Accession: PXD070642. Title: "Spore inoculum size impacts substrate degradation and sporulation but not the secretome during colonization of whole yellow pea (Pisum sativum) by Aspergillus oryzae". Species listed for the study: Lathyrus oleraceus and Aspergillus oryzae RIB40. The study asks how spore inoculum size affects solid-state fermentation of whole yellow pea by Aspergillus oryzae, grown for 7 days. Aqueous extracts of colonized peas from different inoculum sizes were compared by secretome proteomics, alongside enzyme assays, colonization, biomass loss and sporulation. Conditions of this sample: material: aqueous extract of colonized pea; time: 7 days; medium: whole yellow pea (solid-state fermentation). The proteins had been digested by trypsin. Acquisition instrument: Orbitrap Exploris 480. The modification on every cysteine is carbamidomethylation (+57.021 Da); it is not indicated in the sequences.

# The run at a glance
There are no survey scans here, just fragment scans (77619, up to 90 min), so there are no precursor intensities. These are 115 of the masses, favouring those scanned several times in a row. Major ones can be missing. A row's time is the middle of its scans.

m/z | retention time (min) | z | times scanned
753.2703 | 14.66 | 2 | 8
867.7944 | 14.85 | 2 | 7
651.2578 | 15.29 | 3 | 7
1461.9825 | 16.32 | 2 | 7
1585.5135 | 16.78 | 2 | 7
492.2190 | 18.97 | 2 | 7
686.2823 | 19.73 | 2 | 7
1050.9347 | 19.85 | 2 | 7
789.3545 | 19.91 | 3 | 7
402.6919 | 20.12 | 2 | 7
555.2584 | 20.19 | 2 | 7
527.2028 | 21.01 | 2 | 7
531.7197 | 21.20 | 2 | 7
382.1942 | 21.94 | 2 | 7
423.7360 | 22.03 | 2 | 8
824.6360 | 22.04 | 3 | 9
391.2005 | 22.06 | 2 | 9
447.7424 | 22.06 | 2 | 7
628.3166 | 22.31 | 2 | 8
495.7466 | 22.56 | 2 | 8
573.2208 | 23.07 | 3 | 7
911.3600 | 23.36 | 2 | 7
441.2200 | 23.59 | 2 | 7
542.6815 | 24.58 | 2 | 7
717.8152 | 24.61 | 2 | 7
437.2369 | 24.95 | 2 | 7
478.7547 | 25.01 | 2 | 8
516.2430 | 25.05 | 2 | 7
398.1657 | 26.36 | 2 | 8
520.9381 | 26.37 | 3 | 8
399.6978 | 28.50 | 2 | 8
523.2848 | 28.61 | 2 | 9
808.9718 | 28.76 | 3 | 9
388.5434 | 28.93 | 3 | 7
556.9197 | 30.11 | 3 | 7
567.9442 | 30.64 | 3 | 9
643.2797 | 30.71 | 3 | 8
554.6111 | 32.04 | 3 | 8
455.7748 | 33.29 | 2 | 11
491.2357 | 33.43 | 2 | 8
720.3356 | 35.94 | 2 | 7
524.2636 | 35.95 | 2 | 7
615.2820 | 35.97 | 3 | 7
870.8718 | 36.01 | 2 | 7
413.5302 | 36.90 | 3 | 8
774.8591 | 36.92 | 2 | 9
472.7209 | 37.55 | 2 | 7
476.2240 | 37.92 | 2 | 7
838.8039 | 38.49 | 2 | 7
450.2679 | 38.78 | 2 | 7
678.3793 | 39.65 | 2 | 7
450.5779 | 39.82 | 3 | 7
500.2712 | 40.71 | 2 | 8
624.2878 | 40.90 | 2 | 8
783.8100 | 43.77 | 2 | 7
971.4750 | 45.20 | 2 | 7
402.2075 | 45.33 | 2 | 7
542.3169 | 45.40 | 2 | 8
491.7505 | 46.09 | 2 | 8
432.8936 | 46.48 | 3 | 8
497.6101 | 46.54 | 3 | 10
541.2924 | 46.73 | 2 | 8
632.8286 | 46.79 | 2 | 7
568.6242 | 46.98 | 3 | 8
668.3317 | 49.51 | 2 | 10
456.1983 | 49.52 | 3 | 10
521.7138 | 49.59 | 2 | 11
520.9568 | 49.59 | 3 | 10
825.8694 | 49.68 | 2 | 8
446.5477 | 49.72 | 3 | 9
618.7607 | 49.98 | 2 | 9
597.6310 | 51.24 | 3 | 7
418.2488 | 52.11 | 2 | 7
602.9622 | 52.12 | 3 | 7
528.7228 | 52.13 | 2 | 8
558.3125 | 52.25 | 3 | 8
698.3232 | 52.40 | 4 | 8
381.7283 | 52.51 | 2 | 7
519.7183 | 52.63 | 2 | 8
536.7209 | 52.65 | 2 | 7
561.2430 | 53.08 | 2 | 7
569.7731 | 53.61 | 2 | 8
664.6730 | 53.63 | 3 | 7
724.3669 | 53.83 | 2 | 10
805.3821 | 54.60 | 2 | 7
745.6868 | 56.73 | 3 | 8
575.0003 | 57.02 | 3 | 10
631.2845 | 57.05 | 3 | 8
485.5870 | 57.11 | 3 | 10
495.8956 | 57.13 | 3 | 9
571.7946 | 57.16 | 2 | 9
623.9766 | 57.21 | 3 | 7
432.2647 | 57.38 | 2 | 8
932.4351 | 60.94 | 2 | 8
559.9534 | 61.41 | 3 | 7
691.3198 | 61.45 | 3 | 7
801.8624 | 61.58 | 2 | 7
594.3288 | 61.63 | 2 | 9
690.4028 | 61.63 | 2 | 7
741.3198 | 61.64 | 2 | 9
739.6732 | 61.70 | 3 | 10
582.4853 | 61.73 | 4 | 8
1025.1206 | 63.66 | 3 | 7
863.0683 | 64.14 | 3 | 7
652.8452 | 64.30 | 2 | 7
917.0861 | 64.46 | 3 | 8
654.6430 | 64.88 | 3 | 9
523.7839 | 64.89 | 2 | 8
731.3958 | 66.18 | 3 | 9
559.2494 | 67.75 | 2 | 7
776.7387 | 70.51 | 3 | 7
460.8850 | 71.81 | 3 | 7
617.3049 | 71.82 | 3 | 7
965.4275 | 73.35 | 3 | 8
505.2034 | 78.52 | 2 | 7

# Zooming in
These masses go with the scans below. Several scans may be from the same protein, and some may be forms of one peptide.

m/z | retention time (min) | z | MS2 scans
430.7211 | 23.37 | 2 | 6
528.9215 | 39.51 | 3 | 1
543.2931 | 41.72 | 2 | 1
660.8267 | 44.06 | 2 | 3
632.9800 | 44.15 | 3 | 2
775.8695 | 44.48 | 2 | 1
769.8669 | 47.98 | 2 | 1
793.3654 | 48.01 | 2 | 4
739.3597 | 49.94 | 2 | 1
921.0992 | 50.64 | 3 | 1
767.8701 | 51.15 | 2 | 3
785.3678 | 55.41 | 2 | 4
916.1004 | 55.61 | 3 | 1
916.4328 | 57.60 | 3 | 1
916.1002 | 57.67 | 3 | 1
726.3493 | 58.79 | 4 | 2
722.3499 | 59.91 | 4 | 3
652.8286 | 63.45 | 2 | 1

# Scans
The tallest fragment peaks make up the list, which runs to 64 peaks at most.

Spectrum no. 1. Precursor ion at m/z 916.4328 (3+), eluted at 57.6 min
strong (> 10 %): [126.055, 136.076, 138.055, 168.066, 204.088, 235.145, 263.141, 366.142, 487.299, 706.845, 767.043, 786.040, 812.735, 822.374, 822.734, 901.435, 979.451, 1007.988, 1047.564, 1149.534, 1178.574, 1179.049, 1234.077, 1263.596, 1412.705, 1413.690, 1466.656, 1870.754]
Assignments:
  1412.705 y13
  1178.574 y11
  1007.988 y20^2
  235.145 a2
  136.076 imm. Y
  706.845 y13^2
  1149.534 y22^2
  1047.564 y10
  487.299 y4
  979.451 y19^2
  263.141 b2
First choice: YVQGPWGGGNAM[+15.9949]VPHMSGTSIDAQIR with an M+2 precursor (confidence 85%)

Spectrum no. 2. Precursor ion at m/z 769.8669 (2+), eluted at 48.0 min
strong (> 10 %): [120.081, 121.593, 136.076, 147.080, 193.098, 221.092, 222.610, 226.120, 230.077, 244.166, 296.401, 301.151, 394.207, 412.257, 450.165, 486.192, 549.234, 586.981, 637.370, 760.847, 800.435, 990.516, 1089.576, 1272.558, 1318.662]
Assignments:
  637.370 y6
  800.435 y7
  412.257 y4
  244.166 y2
  193.098 a2
  990.516 y8
  136.076 imm. Y
  1318.662 y12
  1089.576 y9
  549.234 b6
  450.165 b5
  221.092 b2
  226.120 int. PQ
  230.077 int. GGD
First choice: GYGGDVW[+3.9949]YPQPAPK (confidence 90%)

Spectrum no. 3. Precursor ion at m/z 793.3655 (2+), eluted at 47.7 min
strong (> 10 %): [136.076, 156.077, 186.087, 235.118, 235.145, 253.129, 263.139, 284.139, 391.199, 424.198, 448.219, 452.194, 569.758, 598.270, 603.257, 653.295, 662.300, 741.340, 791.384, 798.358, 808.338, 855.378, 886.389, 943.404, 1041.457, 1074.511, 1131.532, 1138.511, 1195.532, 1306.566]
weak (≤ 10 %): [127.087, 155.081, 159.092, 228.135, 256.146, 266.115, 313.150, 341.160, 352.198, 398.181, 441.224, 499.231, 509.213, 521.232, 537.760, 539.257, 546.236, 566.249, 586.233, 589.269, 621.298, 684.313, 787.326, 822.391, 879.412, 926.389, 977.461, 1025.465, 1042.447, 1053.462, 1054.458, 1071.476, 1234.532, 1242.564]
Assignments:
  253.129 y2
  235.145 a2
  855.378 y9
  1195.532 y12
  136.076 imm. Y
  569.758 y11^2
  1138.511 y11
  263.139 b2
  798.358 y8
  156.077 y1
  598.270 y12^2
  1131.532 y12-CH4SO
  235.118 y2-H2O
  391.199 b3
  1074.511 y11-CH4SO
  1041.457 y10
  662.300 y13^2
  791.384 y9-CH4SO
  1306.566 y13-NH3
  284.139 int. PW
  186.087 int. QG
  448.219 b4
  741.340 y7
  352.198 y3
  256.146 int. PW-CO
  341.160 int. GPW
  159.092 imm. W
  499.231 y4
  155.081 int. GP
  127.087 int. GP-CO
  228.135 int. VQ
  537.760 y11-CH4SO^2
  521.232 y10^2
  684.313 y6
  977.461 y10-CH4SO
  1234.532 b12
  398.181 int. GPWG
First choice: YVQGPWGGGNAM[+15.9949]VPH (confidence 99%)

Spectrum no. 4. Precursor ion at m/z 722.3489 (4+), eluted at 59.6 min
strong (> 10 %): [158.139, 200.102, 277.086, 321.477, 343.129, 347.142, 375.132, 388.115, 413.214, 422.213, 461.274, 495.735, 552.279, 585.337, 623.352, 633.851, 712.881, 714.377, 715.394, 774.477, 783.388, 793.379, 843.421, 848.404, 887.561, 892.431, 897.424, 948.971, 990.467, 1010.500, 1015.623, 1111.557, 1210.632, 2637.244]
Assignments:
  1111.557 y9
  990.467 b8
  897.424 y7
  714.377 b6
  843.421 b7
  1210.632 y10
  585.337 b5
  495.735 b8^2
  1010.500 y8
  892.431 y15^2
  277.086 int. EM[+15.9949]
  623.352 y5
  783.388 y6
  848.404 y14-NH3^2
  413.214 y3
  375.132 int. CDV
  422.213 b7^2
  552.279 b9^2
  200.102 int. AQ
  948.971 y16^2
First choice: RVDTLEEM[+15.9949]LAQCDVVTINCPLHEK (confidence 99%)

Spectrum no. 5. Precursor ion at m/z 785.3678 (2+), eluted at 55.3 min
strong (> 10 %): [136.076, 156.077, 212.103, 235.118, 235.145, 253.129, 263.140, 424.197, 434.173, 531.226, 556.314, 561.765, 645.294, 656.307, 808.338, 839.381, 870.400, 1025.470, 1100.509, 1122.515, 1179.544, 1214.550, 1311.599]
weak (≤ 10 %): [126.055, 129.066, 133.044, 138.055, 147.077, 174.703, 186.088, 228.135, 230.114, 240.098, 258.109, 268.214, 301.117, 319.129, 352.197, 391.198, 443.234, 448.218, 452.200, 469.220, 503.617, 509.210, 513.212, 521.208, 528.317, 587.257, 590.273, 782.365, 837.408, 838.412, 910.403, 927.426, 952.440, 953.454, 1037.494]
Relative to scan 3, this peptide measures about 16.00 Da lighter. Recurring here: that scan's b2, b3, b4, y1, y2 and y3. Moved by the same mass, divided by the ion's charge: scan 3's y8 to 782.365, y9 to 839.381, y10 to 1025.470, y11 to 1122.515, y11^2 to 561.765.
Assignments:
  253.129 y2
  235.145 a2
  136.076 imm. Y
  839.381 y9
  235.118 y2-H2O
  1179.544 y12
  156.077 y1
  263.140 b2
  1122.515 y11
  561.765 y11^2
  1025.470 y10
  391.198 b3
  782.365 y8
  469.220 int. QGPW
  228.135 int. VQ
  352.197 y3
  448.218 b4
  590.273 y12^2
  186.088 int. QG
First choice: YVQGPWGGGNAMVPH (confidence 99%)

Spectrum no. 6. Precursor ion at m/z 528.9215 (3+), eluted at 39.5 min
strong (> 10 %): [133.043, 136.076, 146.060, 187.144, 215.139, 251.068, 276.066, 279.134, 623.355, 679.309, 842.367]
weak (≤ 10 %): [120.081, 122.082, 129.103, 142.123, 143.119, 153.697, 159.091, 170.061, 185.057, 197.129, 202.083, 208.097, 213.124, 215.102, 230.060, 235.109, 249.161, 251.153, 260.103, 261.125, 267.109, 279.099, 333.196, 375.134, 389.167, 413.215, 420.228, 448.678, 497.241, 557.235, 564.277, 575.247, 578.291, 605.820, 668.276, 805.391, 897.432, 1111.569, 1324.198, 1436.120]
Relative to scan 4, the neutral mass is about 1301.62 Da lighter. Recurring here: scan 4's y3, y5, y7 and y9.
Assignments:
  623.355 y5
  133.043 a1
  276.066 b2
  897.432 y7
  375.134 b3
  497.241 y8-NH3^2
  413.215 y3
  129.103 y1-H2O
  557.235 b5-H2O
  575.247 b5
  1111.569 y9
  605.820 y10^2
First choice: CDVVTINCPLHEK (confidence 99%)

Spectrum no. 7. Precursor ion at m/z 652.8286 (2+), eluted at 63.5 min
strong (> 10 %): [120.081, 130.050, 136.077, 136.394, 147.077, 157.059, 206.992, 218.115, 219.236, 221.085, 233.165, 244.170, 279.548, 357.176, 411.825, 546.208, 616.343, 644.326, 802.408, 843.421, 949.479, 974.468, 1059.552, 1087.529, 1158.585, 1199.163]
Assignments:
  147.077 y1
  974.468 b8
  644.326 p-NH3^2
  843.421 b7
  130.050 y1-NH3
  218.115 y2
  1158.585 b10
First choice: RVDTLEEMLAQ (confidence 85%)

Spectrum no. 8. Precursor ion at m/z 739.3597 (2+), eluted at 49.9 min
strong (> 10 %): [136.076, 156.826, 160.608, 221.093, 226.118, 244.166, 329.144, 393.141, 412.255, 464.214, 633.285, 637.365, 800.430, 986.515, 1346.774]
Against scan 2, this peptide measures about 61.01 Da lighter. Recurring here: that scan's y2, y4, y6 and y7.
Assignments:
  637.365 y6
  136.076 imm. Y
  412.255 y4
  800.430 y7
  986.515 y8
  393.141 b4
  244.166 y2
  226.118 int. PQ
  329.144 int. GGDV
  221.093 b2
First choice: YGGDVWYPQPAPK (confidence 99%)

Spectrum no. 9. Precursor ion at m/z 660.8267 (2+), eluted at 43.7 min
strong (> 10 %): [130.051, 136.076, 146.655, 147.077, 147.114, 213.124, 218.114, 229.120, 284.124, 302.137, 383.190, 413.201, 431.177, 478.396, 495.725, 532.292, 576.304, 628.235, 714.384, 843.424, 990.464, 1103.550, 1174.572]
Against scan 7, this peptide measures about 16.00 Da heavier. Recurring here: scan 7's b7, y1 and y2. Shifted by that mass: scan 7's b8 to 990.464, b10 to 1174.572.
Assignments:
  147.077 y1
  990.464 b8
  130.051 y1-NH3
  1174.572 b10
  218.114 y2
  843.424 b7
  714.384 b6
  1103.550 b9
  495.725 b8^2
  413.201 b7-H2O^2
First choice: RVDTLEEM[+15.9949]LAQ (confidence 99%)

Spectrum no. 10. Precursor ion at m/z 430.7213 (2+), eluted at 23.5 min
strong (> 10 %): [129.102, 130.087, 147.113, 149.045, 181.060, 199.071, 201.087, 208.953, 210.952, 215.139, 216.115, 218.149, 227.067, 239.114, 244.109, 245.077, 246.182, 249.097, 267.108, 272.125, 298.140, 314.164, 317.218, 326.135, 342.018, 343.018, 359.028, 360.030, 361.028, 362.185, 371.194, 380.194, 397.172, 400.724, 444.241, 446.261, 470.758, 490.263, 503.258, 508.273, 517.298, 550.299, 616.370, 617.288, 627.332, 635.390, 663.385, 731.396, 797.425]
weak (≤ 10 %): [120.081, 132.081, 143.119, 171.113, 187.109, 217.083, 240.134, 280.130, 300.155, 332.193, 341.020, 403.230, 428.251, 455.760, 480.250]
Assignments:
  517.298 y5
  129.102 y1-H2O
  147.113 y1
  130.087 y1-NH3
  446.261 y4
  317.218 y3
  616.370 y6
  326.135 b3-H2O
  272.125 int. AEA
  246.182 y2
  227.067 b2-H2O
  731.396 y7
  371.194 int. VAEA
  245.077 b2
  397.172 b4-H2O
  300.155 int. VAE
  428.251 y4-H2O
  217.083 a2
First choice: EDVAEAVK (confidence 99%)
Likely also present: HEIIGLHSAGQK, charge 3, m/z 430.57; its peaks: b2 267.108, y3 332.193, b3 380.194, y4 403.230, y5 490.263, b5 550.299, b6 663.385, y8 797.425

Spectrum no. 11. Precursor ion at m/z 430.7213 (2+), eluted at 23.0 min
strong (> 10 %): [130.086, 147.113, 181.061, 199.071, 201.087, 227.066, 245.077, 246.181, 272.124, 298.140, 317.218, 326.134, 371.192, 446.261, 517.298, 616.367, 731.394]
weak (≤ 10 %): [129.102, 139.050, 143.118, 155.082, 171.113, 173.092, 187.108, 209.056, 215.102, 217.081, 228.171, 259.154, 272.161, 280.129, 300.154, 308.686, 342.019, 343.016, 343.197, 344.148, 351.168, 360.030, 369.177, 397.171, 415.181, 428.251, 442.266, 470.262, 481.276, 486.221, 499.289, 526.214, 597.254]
The same precursor as scan 10 and at about the same time. Shared peaks include that scan's b2, y1, y2, y3, y4, y5, y6 and y7.
Assignments:
  517.298 y5
  446.261 y4
  147.113 y1
  317.218 y3
  616.367 y6
  272.124 int. AEA
  326.134 b3-H2O
  227.066 b2-H2O
  201.087 int. AE
  246.181 y2
  245.077 b2
  130.086 y1-NH3
  371.192 int. VAEA
  731.394 y7
  428.251 y4-H2O
  129.102 y1-H2O
  397.171 b4-H2O
  217.081 a2
  187.108 int. DV-CO
  143.118 int. VA-CO
  171.113 int. VA
  300.154 int. VAE
  308.686 y6^2
  526.214 b5-H2O
  499.289 y5-H2O
  173.092 int. AE-CO
  228.171 y2-H2O
  259.154 y5^2
  215.102 int. DV
  344.148 b3
  415.181 b4
  597.254 b6-H2O
First choice: EDVAEAVK (confidence 99%)

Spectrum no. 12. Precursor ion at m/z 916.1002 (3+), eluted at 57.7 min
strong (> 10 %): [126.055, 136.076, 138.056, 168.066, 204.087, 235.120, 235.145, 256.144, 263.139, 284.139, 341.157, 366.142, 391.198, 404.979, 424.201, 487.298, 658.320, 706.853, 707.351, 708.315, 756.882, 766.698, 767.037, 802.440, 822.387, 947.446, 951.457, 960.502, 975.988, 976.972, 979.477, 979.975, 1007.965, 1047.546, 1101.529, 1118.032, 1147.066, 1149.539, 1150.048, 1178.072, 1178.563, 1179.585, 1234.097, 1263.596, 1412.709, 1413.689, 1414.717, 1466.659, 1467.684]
Assignments:
  1412.709 y13
  1007.965 y20^2
  235.145 a2
  1178.563 y11
  1150.048 y22^2 isotope
  1047.546 y10
  979.975 y19^2 isotope
  136.076 imm. Y
  707.351 y13^2 isotope
  979.477 y19^2
  1178.072 y23^2
  487.298 y4
  706.853 y13^2
  658.320 y12^2
  1149.539 y22^2
  960.502 y9
  391.198 b3
  802.440 y7
  263.139 b2
First choice: YVQGPWGGGNAM[+15.9949]VPHMSGTSIDAQIR with an M+1 precursor (confidence 90%)

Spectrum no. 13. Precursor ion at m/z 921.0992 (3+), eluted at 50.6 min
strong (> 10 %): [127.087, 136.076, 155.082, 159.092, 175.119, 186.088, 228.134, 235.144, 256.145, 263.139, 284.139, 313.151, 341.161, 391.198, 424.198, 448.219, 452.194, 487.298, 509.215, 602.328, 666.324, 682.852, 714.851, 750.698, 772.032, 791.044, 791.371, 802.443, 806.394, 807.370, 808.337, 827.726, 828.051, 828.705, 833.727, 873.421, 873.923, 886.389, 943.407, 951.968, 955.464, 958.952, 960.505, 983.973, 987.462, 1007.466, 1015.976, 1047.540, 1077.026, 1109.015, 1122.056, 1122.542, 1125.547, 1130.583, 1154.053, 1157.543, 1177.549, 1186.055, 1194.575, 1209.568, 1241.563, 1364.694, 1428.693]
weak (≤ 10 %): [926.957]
Against scan 3, the neutral mass is about 1175.56 Da heavier. Recurring here: scan 3's b2, b3 and b4. Shifted by that mass, divided by the ion's charge: scan 3's y2 to 1428.693 (y13 here), y10^2 to 1109.015 (y21^2 here), y11^2 to 1157.543 (y22^2 here), y12^2 to 1186.055 (y23^2 here).
Assignments:
  235.144 a2
  1015.976 y20^2
  1428.693 y13
  136.076 imm. Y
  1186.055 y23^2
  714.851 y13^2
  983.973 y20-CH4SO^2
  1154.053 y23-CH4SO^2
  487.298 y4
  1364.694 y13-CH4SO
  987.462 y19^2
  1125.547 y22-CH4SO^2
  263.139 b2
  1157.543 y22^2
  391.198 b3
  1047.540 y10
  955.464 y19-CH4SO^2
  1109.015 y21^2
  448.219 b4
  175.119 y1
  186.088 int. QG
  284.139 int. PW
  958.952 y18^2
  1194.575 y11
  1177.549 y11-NH3
  256.145 int. PW-CO
  682.852 y13-CH4SO^2
  873.923 y16^2 isotope
  960.505 y9
  127.087 int. GP-CO
  1130.583 y11-CH4SO
  159.092 imm. W
  228.134 int. VQ
  341.161 int. GPW
  155.082 int. GP
  833.727 y24^3
  873.421 y16^2
  1241.563 y24-NH3^2
  1007.466 y20-NH3^2
  666.324 y12^2
  802.443 y7
  602.328 y5
  926.957 y18-CH4SO^2
First choice: YVQGPWGGGNAM[+15.9949]VPHM[+15.9949]SGTSIDAQIR (confidence 99%)

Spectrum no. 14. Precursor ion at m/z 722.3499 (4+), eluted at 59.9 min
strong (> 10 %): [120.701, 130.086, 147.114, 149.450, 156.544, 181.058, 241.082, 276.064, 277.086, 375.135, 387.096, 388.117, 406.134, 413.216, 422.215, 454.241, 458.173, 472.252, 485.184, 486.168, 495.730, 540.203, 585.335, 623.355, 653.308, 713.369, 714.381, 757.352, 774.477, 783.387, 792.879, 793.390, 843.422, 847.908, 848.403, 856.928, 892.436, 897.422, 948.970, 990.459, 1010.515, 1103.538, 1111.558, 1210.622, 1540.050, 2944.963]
The same precursor as scan 4 and at about the same time. Recurring here: scan 4's y5, y6, y7, y8, y9, y10, y15^2 and y16^2.
Assignments:
  990.459 b8
  1111.558 y9
  714.381 b6
  843.422 b7
  897.422 y7
  585.335 b5
  1210.622 y10
  623.355 y5
  472.252 b4
  848.403 y14-NH3^2
  783.387 y6
  495.730 b8^2
  847.908 y14-H2O^2
  1010.515 y8
  413.216 y3
  375.135 int. CDV
  792.879 y13^2
  422.215 b7^2
  277.086 int. EM[+15.9949]
  1103.538 b9
  276.064 int. CD
  892.436 y15^2
  948.970 y16^2
  454.241 b4-H2O
  130.086 y1-NH3
  147.114 y1
First choice: RVDTLEEM[+15.9949]LAQCDVVTINCPLHEK (confidence 99%)

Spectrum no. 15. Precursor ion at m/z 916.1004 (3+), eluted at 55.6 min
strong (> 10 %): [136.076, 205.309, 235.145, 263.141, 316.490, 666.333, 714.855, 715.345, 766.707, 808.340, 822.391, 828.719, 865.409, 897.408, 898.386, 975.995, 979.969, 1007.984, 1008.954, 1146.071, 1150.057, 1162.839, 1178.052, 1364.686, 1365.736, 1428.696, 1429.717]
Assignments:
  714.855 y13^2
  1428.696 y13
  1178.052 y23^2
  235.145 a2
  136.076 imm. Y
  1007.984 y20^2
  263.141 b2
  865.409 y16^2
  666.333 y12^2
First choice: YVQGPWGGGNAMVPHM[+15.9949]SGTSIDAQIR with an M+1 precursor (confidence 60%)

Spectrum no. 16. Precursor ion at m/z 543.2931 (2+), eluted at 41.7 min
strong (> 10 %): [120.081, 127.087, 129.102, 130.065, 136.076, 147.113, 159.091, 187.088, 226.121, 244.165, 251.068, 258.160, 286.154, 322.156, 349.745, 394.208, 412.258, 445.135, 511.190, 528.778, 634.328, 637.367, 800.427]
Relative to scan 8, this peptide measures about 392.13 Da lighter. Shared peaks include that scan's y2, y4, y6 and y7.
Assignments:
  637.367 y6
  800.427 y7
  286.154 b2
  258.160 a2
  412.258 y4
  136.076 imm. Y
  244.165 y2
  394.208 int. PQPA
  226.121 int. PQ
  147.113 y1
  159.091 imm. W
  129.102 y1-H2O
First choice: VWYPQPAPK (confidence 99%)

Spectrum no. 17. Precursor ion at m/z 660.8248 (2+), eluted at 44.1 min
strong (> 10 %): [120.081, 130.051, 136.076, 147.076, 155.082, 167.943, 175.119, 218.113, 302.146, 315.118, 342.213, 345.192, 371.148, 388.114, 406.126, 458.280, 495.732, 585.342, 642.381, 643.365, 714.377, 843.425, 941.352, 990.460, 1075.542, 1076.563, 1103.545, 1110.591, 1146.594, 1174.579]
Same precursor as scan 9 and at about the same time. Shared peaks include scan 9's b6, b7, b8, b8^2, b9, b10, y1 and y2.
Assignments:
  147.076 y1
  990.460 b8
  130.051 y1-NH3
  1174.579 b10
  218.113 y2
  495.732 b8^2
  1075.542 a9
  843.425 b7
  714.377 b6
  1103.545 b9
  585.342 b5
  406.126 int. EEM[+15.9949]
First choice: RVDTLEEM[+15.9949]LAQ (confidence 99%)

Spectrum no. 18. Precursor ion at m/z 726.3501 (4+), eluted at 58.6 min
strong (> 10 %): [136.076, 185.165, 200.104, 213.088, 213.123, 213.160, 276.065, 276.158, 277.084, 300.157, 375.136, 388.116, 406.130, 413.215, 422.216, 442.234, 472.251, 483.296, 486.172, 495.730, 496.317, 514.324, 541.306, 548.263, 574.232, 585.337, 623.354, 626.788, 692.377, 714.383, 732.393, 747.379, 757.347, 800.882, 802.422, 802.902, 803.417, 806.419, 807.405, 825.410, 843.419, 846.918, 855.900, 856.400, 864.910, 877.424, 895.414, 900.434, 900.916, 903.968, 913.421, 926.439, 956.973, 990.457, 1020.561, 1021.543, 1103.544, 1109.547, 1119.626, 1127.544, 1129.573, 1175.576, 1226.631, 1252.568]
Assignments:
  990.457 b8
  843.419 b7
  714.383 b6
  585.337 b5
  495.730 b8^2
  1127.544 y9
  913.421 y7
  388.116 int. EEM[+15.9949]-H2O
  856.400 y14-NH3^2
  1103.544 b9
  375.136 int. CDV
  277.084 int. EM[+15.9949]
  422.216 b7^2
  413.215 y3
  1109.547 y9-H2O
  472.251 b4
  900.434 y15^2
  855.900 y14-H2O^2
  406.130 int. EEM[+15.9949]
  1226.631 y10
  276.065 int. CD
  200.104 int. AQ
  276.158 y2
  800.882 y13^2
  825.410 b7-H2O
  956.973 y16^2
  864.910 y14^2
  895.414 y7-H2O
First choice: RVDTLEEM[+15.9949]LAQCDVVTINCP[+15.9949]LHEK (confidence 45%)

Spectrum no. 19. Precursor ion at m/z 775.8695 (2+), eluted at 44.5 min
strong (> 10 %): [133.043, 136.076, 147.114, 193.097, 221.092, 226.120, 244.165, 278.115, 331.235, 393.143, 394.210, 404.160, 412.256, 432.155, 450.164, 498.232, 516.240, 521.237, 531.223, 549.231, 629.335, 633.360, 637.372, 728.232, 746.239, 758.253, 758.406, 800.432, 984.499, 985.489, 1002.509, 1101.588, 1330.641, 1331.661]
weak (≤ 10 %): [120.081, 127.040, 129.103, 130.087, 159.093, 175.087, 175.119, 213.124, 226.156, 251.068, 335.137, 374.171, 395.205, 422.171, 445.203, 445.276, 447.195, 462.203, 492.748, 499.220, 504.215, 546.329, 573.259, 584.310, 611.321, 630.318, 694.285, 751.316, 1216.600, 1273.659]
Compared with scan 2, the neutral mass is about 12.01 Da heavier. The peaks in common include that scan's b2, b5, b6, y2, y4, y6 and y7. Shifted by that mass: that scan's y8 to 1002.509, y9 to 1101.588, y12 to 1330.641.
Assignments:
  637.372 y6
  193.097 a2
  412.256 y4
  800.432 y7
  244.165 y2
  1002.509 y8
  136.076 imm. Y
  985.489 y8-NH3
  1330.641 y12
  221.092 b2
  432.155 b5-H2O
  1101.588 y9
  549.231 b6
  226.120 int. PQ
  521.237 a6
  450.164 b5
  278.115 b3
  531.223 b6-H2O
  394.210 int. PQPA
  147.114 y1
  393.143 int. YGGD
  1216.600 y10
  159.093 imm. W
  129.103 y1-H2O
  751.316 b7
  226.156 y2-H2O
  130.087 y1-NH3
  422.171 a5
  335.137 b4
First choice: GYGGDVW[+15.9949]YPQPAPK (confidence 90%)

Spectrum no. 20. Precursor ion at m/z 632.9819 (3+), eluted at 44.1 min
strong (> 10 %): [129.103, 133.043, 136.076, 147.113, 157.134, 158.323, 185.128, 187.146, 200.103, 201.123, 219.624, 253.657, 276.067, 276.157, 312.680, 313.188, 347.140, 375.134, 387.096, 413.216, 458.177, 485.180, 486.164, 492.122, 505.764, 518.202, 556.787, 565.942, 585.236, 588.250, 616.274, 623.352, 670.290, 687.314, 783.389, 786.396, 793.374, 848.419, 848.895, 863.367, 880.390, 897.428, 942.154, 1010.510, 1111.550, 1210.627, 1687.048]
Relative to scan 6, this peptide measures about 312.18 Da heavier. The peaks in common include scan 6's y3, y5, y7 and y9. Shifted by that mass: that scan's b2 to 588.250 (b5 here), b3 to 687.314 (b6 here).
Assignments:
  897.428 y7
  623.352 y5
  1111.550 y9
  157.134 a2
  375.134 int. CDV
  1210.627 y10
  413.216 y3
  783.389 y6
  1010.510 y8
  276.067 int. CD
  185.128 b2
  133.043 imm. C(cam)
  687.314 b6
  147.113 y1
  129.103 y1-H2O
  880.390 y7-NH3
  200.103 int. AQ
  588.250 b5
  276.157 y2
  313.188 b3
  201.123 int. VT
  670.290 b6-NH3
  505.764 y8^2
First choice: LAQCDVVTINCPLHEK (confidence 99%)

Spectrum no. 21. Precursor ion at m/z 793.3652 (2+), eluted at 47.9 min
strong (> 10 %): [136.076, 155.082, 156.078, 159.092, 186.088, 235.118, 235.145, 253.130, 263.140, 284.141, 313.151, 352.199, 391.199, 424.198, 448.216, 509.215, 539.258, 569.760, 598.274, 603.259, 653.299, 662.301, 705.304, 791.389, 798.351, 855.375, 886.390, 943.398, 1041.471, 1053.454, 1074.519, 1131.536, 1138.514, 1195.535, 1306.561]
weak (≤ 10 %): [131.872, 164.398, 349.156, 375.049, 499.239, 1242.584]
The same precursor as scan 3 and at about the same time. The peaks in common include that scan's y8, y9, y10, y11, y11^2, y12, y12^2 and y13^2.
Assignments:
  253.130 y2
  855.375 y9
  235.145 a2
  136.076 imm. Y
  1195.535 y12
  1138.514 y11
  569.760 y11^2
  798.351 y8
  235.118 y2-H2O
  156.078 y1
  263.140 b2
  598.274 y12^2
  1074.519 y11-CH4SO
  1131.536 y12-CH4SO
  1041.471 y10
  662.301 y13^2
  391.199 b3
  1306.561 y13-NH3
  186.088 int. QG
  352.199 y3
  284.141 int. PW
  448.216 b4
  155.082 int. GP
  159.092 imm. W
  499.239 y4
First choice: YVQGPWGGGNAM[+15.9949]VPH (confidence 99%)

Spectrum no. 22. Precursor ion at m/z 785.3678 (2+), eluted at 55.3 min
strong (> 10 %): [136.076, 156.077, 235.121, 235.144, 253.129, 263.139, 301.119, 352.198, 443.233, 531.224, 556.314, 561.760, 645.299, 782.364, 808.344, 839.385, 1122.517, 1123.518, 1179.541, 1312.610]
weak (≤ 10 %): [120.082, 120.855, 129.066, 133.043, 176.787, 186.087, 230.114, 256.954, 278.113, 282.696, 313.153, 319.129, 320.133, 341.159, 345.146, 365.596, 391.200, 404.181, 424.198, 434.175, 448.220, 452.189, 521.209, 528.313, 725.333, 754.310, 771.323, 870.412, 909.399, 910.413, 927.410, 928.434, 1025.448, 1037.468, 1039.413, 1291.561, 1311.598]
The same precursor as scan 5 and at about the same time. Shared peaks include scan 5's y1, y2, y3, y8, y9, y11, y11^2 and y12.
Assignments:
  253.129 y2
  136.076 imm. Y
  235.144 a2
  235.121 y2-H2O
  156.077 y1
  1179.541 y12
  839.385 y9
  263.139 b2
  561.760 y11^2
  1123.518 y11 isotope
  1122.517 y11
  782.364 y8
  352.198 y3
  391.200 b3
  448.220 b4
  186.087 int. QG
  725.333 y7
  341.159 int. GPW
First choice: YVQGPWGGGNAMVPH (confidence 99%)

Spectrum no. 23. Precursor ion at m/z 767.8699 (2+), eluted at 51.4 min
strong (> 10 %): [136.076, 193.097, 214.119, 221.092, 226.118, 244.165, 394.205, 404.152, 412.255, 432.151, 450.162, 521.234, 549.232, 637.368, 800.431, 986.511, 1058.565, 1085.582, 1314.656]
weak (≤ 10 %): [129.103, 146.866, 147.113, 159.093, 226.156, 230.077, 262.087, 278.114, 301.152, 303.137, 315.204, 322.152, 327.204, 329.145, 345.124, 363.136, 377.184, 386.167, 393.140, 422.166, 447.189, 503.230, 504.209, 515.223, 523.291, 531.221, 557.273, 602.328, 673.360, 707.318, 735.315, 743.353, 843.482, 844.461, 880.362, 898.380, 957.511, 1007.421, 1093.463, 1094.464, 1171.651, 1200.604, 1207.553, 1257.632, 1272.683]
Relative to scan 2, the neutral mass is about 3.99 Da lighter. Recurring here: that scan's b2, b5, b6, y2, y4, y6 and y7. Moved by the same mass: scan 2's y8 to 986.511, y9 to 1085.582, y12 to 1314.656.
Assignments:
  637.368 y6
  986.511 y8
  800.431 y7
  412.255 y4
  193.097 a2
  244.165 y2
  136.076 imm. Y
  221.092 b2
  1314.656 y12
  450.162 b5
  226.118 int. PQ
  432.151 b5-H2O
  1085.582 y9
  549.232 b6
  521.234 a6
  393.140 int. YGGD
  278.114 b3
  735.315 b7
  230.077 int. GGD
  329.145 int. GGDV
  707.318 a7
  1200.604 y10
  898.380 b8
  1257.632 y11
  531.221 b6-H2O
  147.113 y1
  159.093 imm. W
  880.362 b8-H2O
  315.204 y3
  129.103 y1-H2O
  226.156 y2-H2O
  422.166 a5
  523.291 y5-NH3
First choice: GYGGDVWYPQPAPK (confidence 99%)

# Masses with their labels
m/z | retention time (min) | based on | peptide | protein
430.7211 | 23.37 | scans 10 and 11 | EDVAEAVK | Formate dehydrogenase (Q2U9F8)
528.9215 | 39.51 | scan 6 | CDVVTINCPLHEK | Formate dehydrogenase (Q2U9F8)
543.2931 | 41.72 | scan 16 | VWYPQPAPK | Formate dehydrogenase (Q2U9F8)
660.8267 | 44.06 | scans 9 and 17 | RVDTLEEM[+15.9949]LAQ | Formate dehydrogenase (Q2U9F8)
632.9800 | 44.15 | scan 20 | LAQCDVVTINCPLHEK | Formate dehydrogenase (Q2U9F8)
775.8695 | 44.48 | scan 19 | GYGGDVW[+15.9949]YPQPAPK | Formate dehydrogenase (Q2U9F8)
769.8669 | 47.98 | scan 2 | GYGGDVW[+3.9949]YPQPAPK | Formate dehydrogenase (Q2U9F8)
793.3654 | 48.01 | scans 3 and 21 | YVQGPWGGGNAM[+15.9949]VPH | Formate dehydrogenase (Q2U9F8)
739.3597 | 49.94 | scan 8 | YGGDVWYPQPAPK | Formate dehydrogenase (Q2U9F8)
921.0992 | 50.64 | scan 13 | YVQGPWGGGNAM[+15.9949]VPHM[+15.9949]SGTSIDAQIR | Formate dehydrogenase (Q2U9F8)
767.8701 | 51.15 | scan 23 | GYGGDVWYPQPAPK | Formate dehydrogenase (Q2U9F8)
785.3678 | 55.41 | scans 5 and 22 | YVQGPWGGGNAMVPH | Formate dehydrogenase (Q2U9F8)
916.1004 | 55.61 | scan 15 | YVQGPWGGGNAMVPHM[+15.9949]SGTSIDAQIR with an M+1 precursor (uncertain) | Formate dehydrogenase (Q2U9F8), if the peptide is right
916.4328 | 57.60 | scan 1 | YVQGPWGGGNAM[+15.9949]VPHMSGTSIDAQIR with an M+2 precursor | Formate dehydrogenase (Q2U9F8)
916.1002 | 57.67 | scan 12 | YVQGPWGGGNAM[+15.9949]VPHMSGTSIDAQIR with an M+1 precursor | Formate dehydrogenase (Q2U9F8)
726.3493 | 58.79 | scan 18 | RVDTLEEM[+15.9949]LAQCDVVTINCP[+15.9949]LHEK (only a guess) | Formate dehydrogenase (Q2U9F8), if the peptide is right
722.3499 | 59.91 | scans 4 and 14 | RVDTLEEM[+15.9949]LAQCDVVTINCPLHEK | Formate dehydrogenase (Q2U9F8)
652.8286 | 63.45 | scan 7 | RVDTLEEMLAQ | Formate dehydrogenase (Q2U9F8)

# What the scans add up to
- Scans 1, 2, 3, 4, 5, 6, 7, 8, 9, 10, 11, 12, 13, 14, 16, 17, 19, 20, 21, 22 and 23: 10 peptides of Formate dehydrogenase (AO090701000046, Q2U9F8). These scans cover residues 207-230, 261-268, 274-287 and 293-318 of its 360 residues. Scans 15 and 18 may belong here too.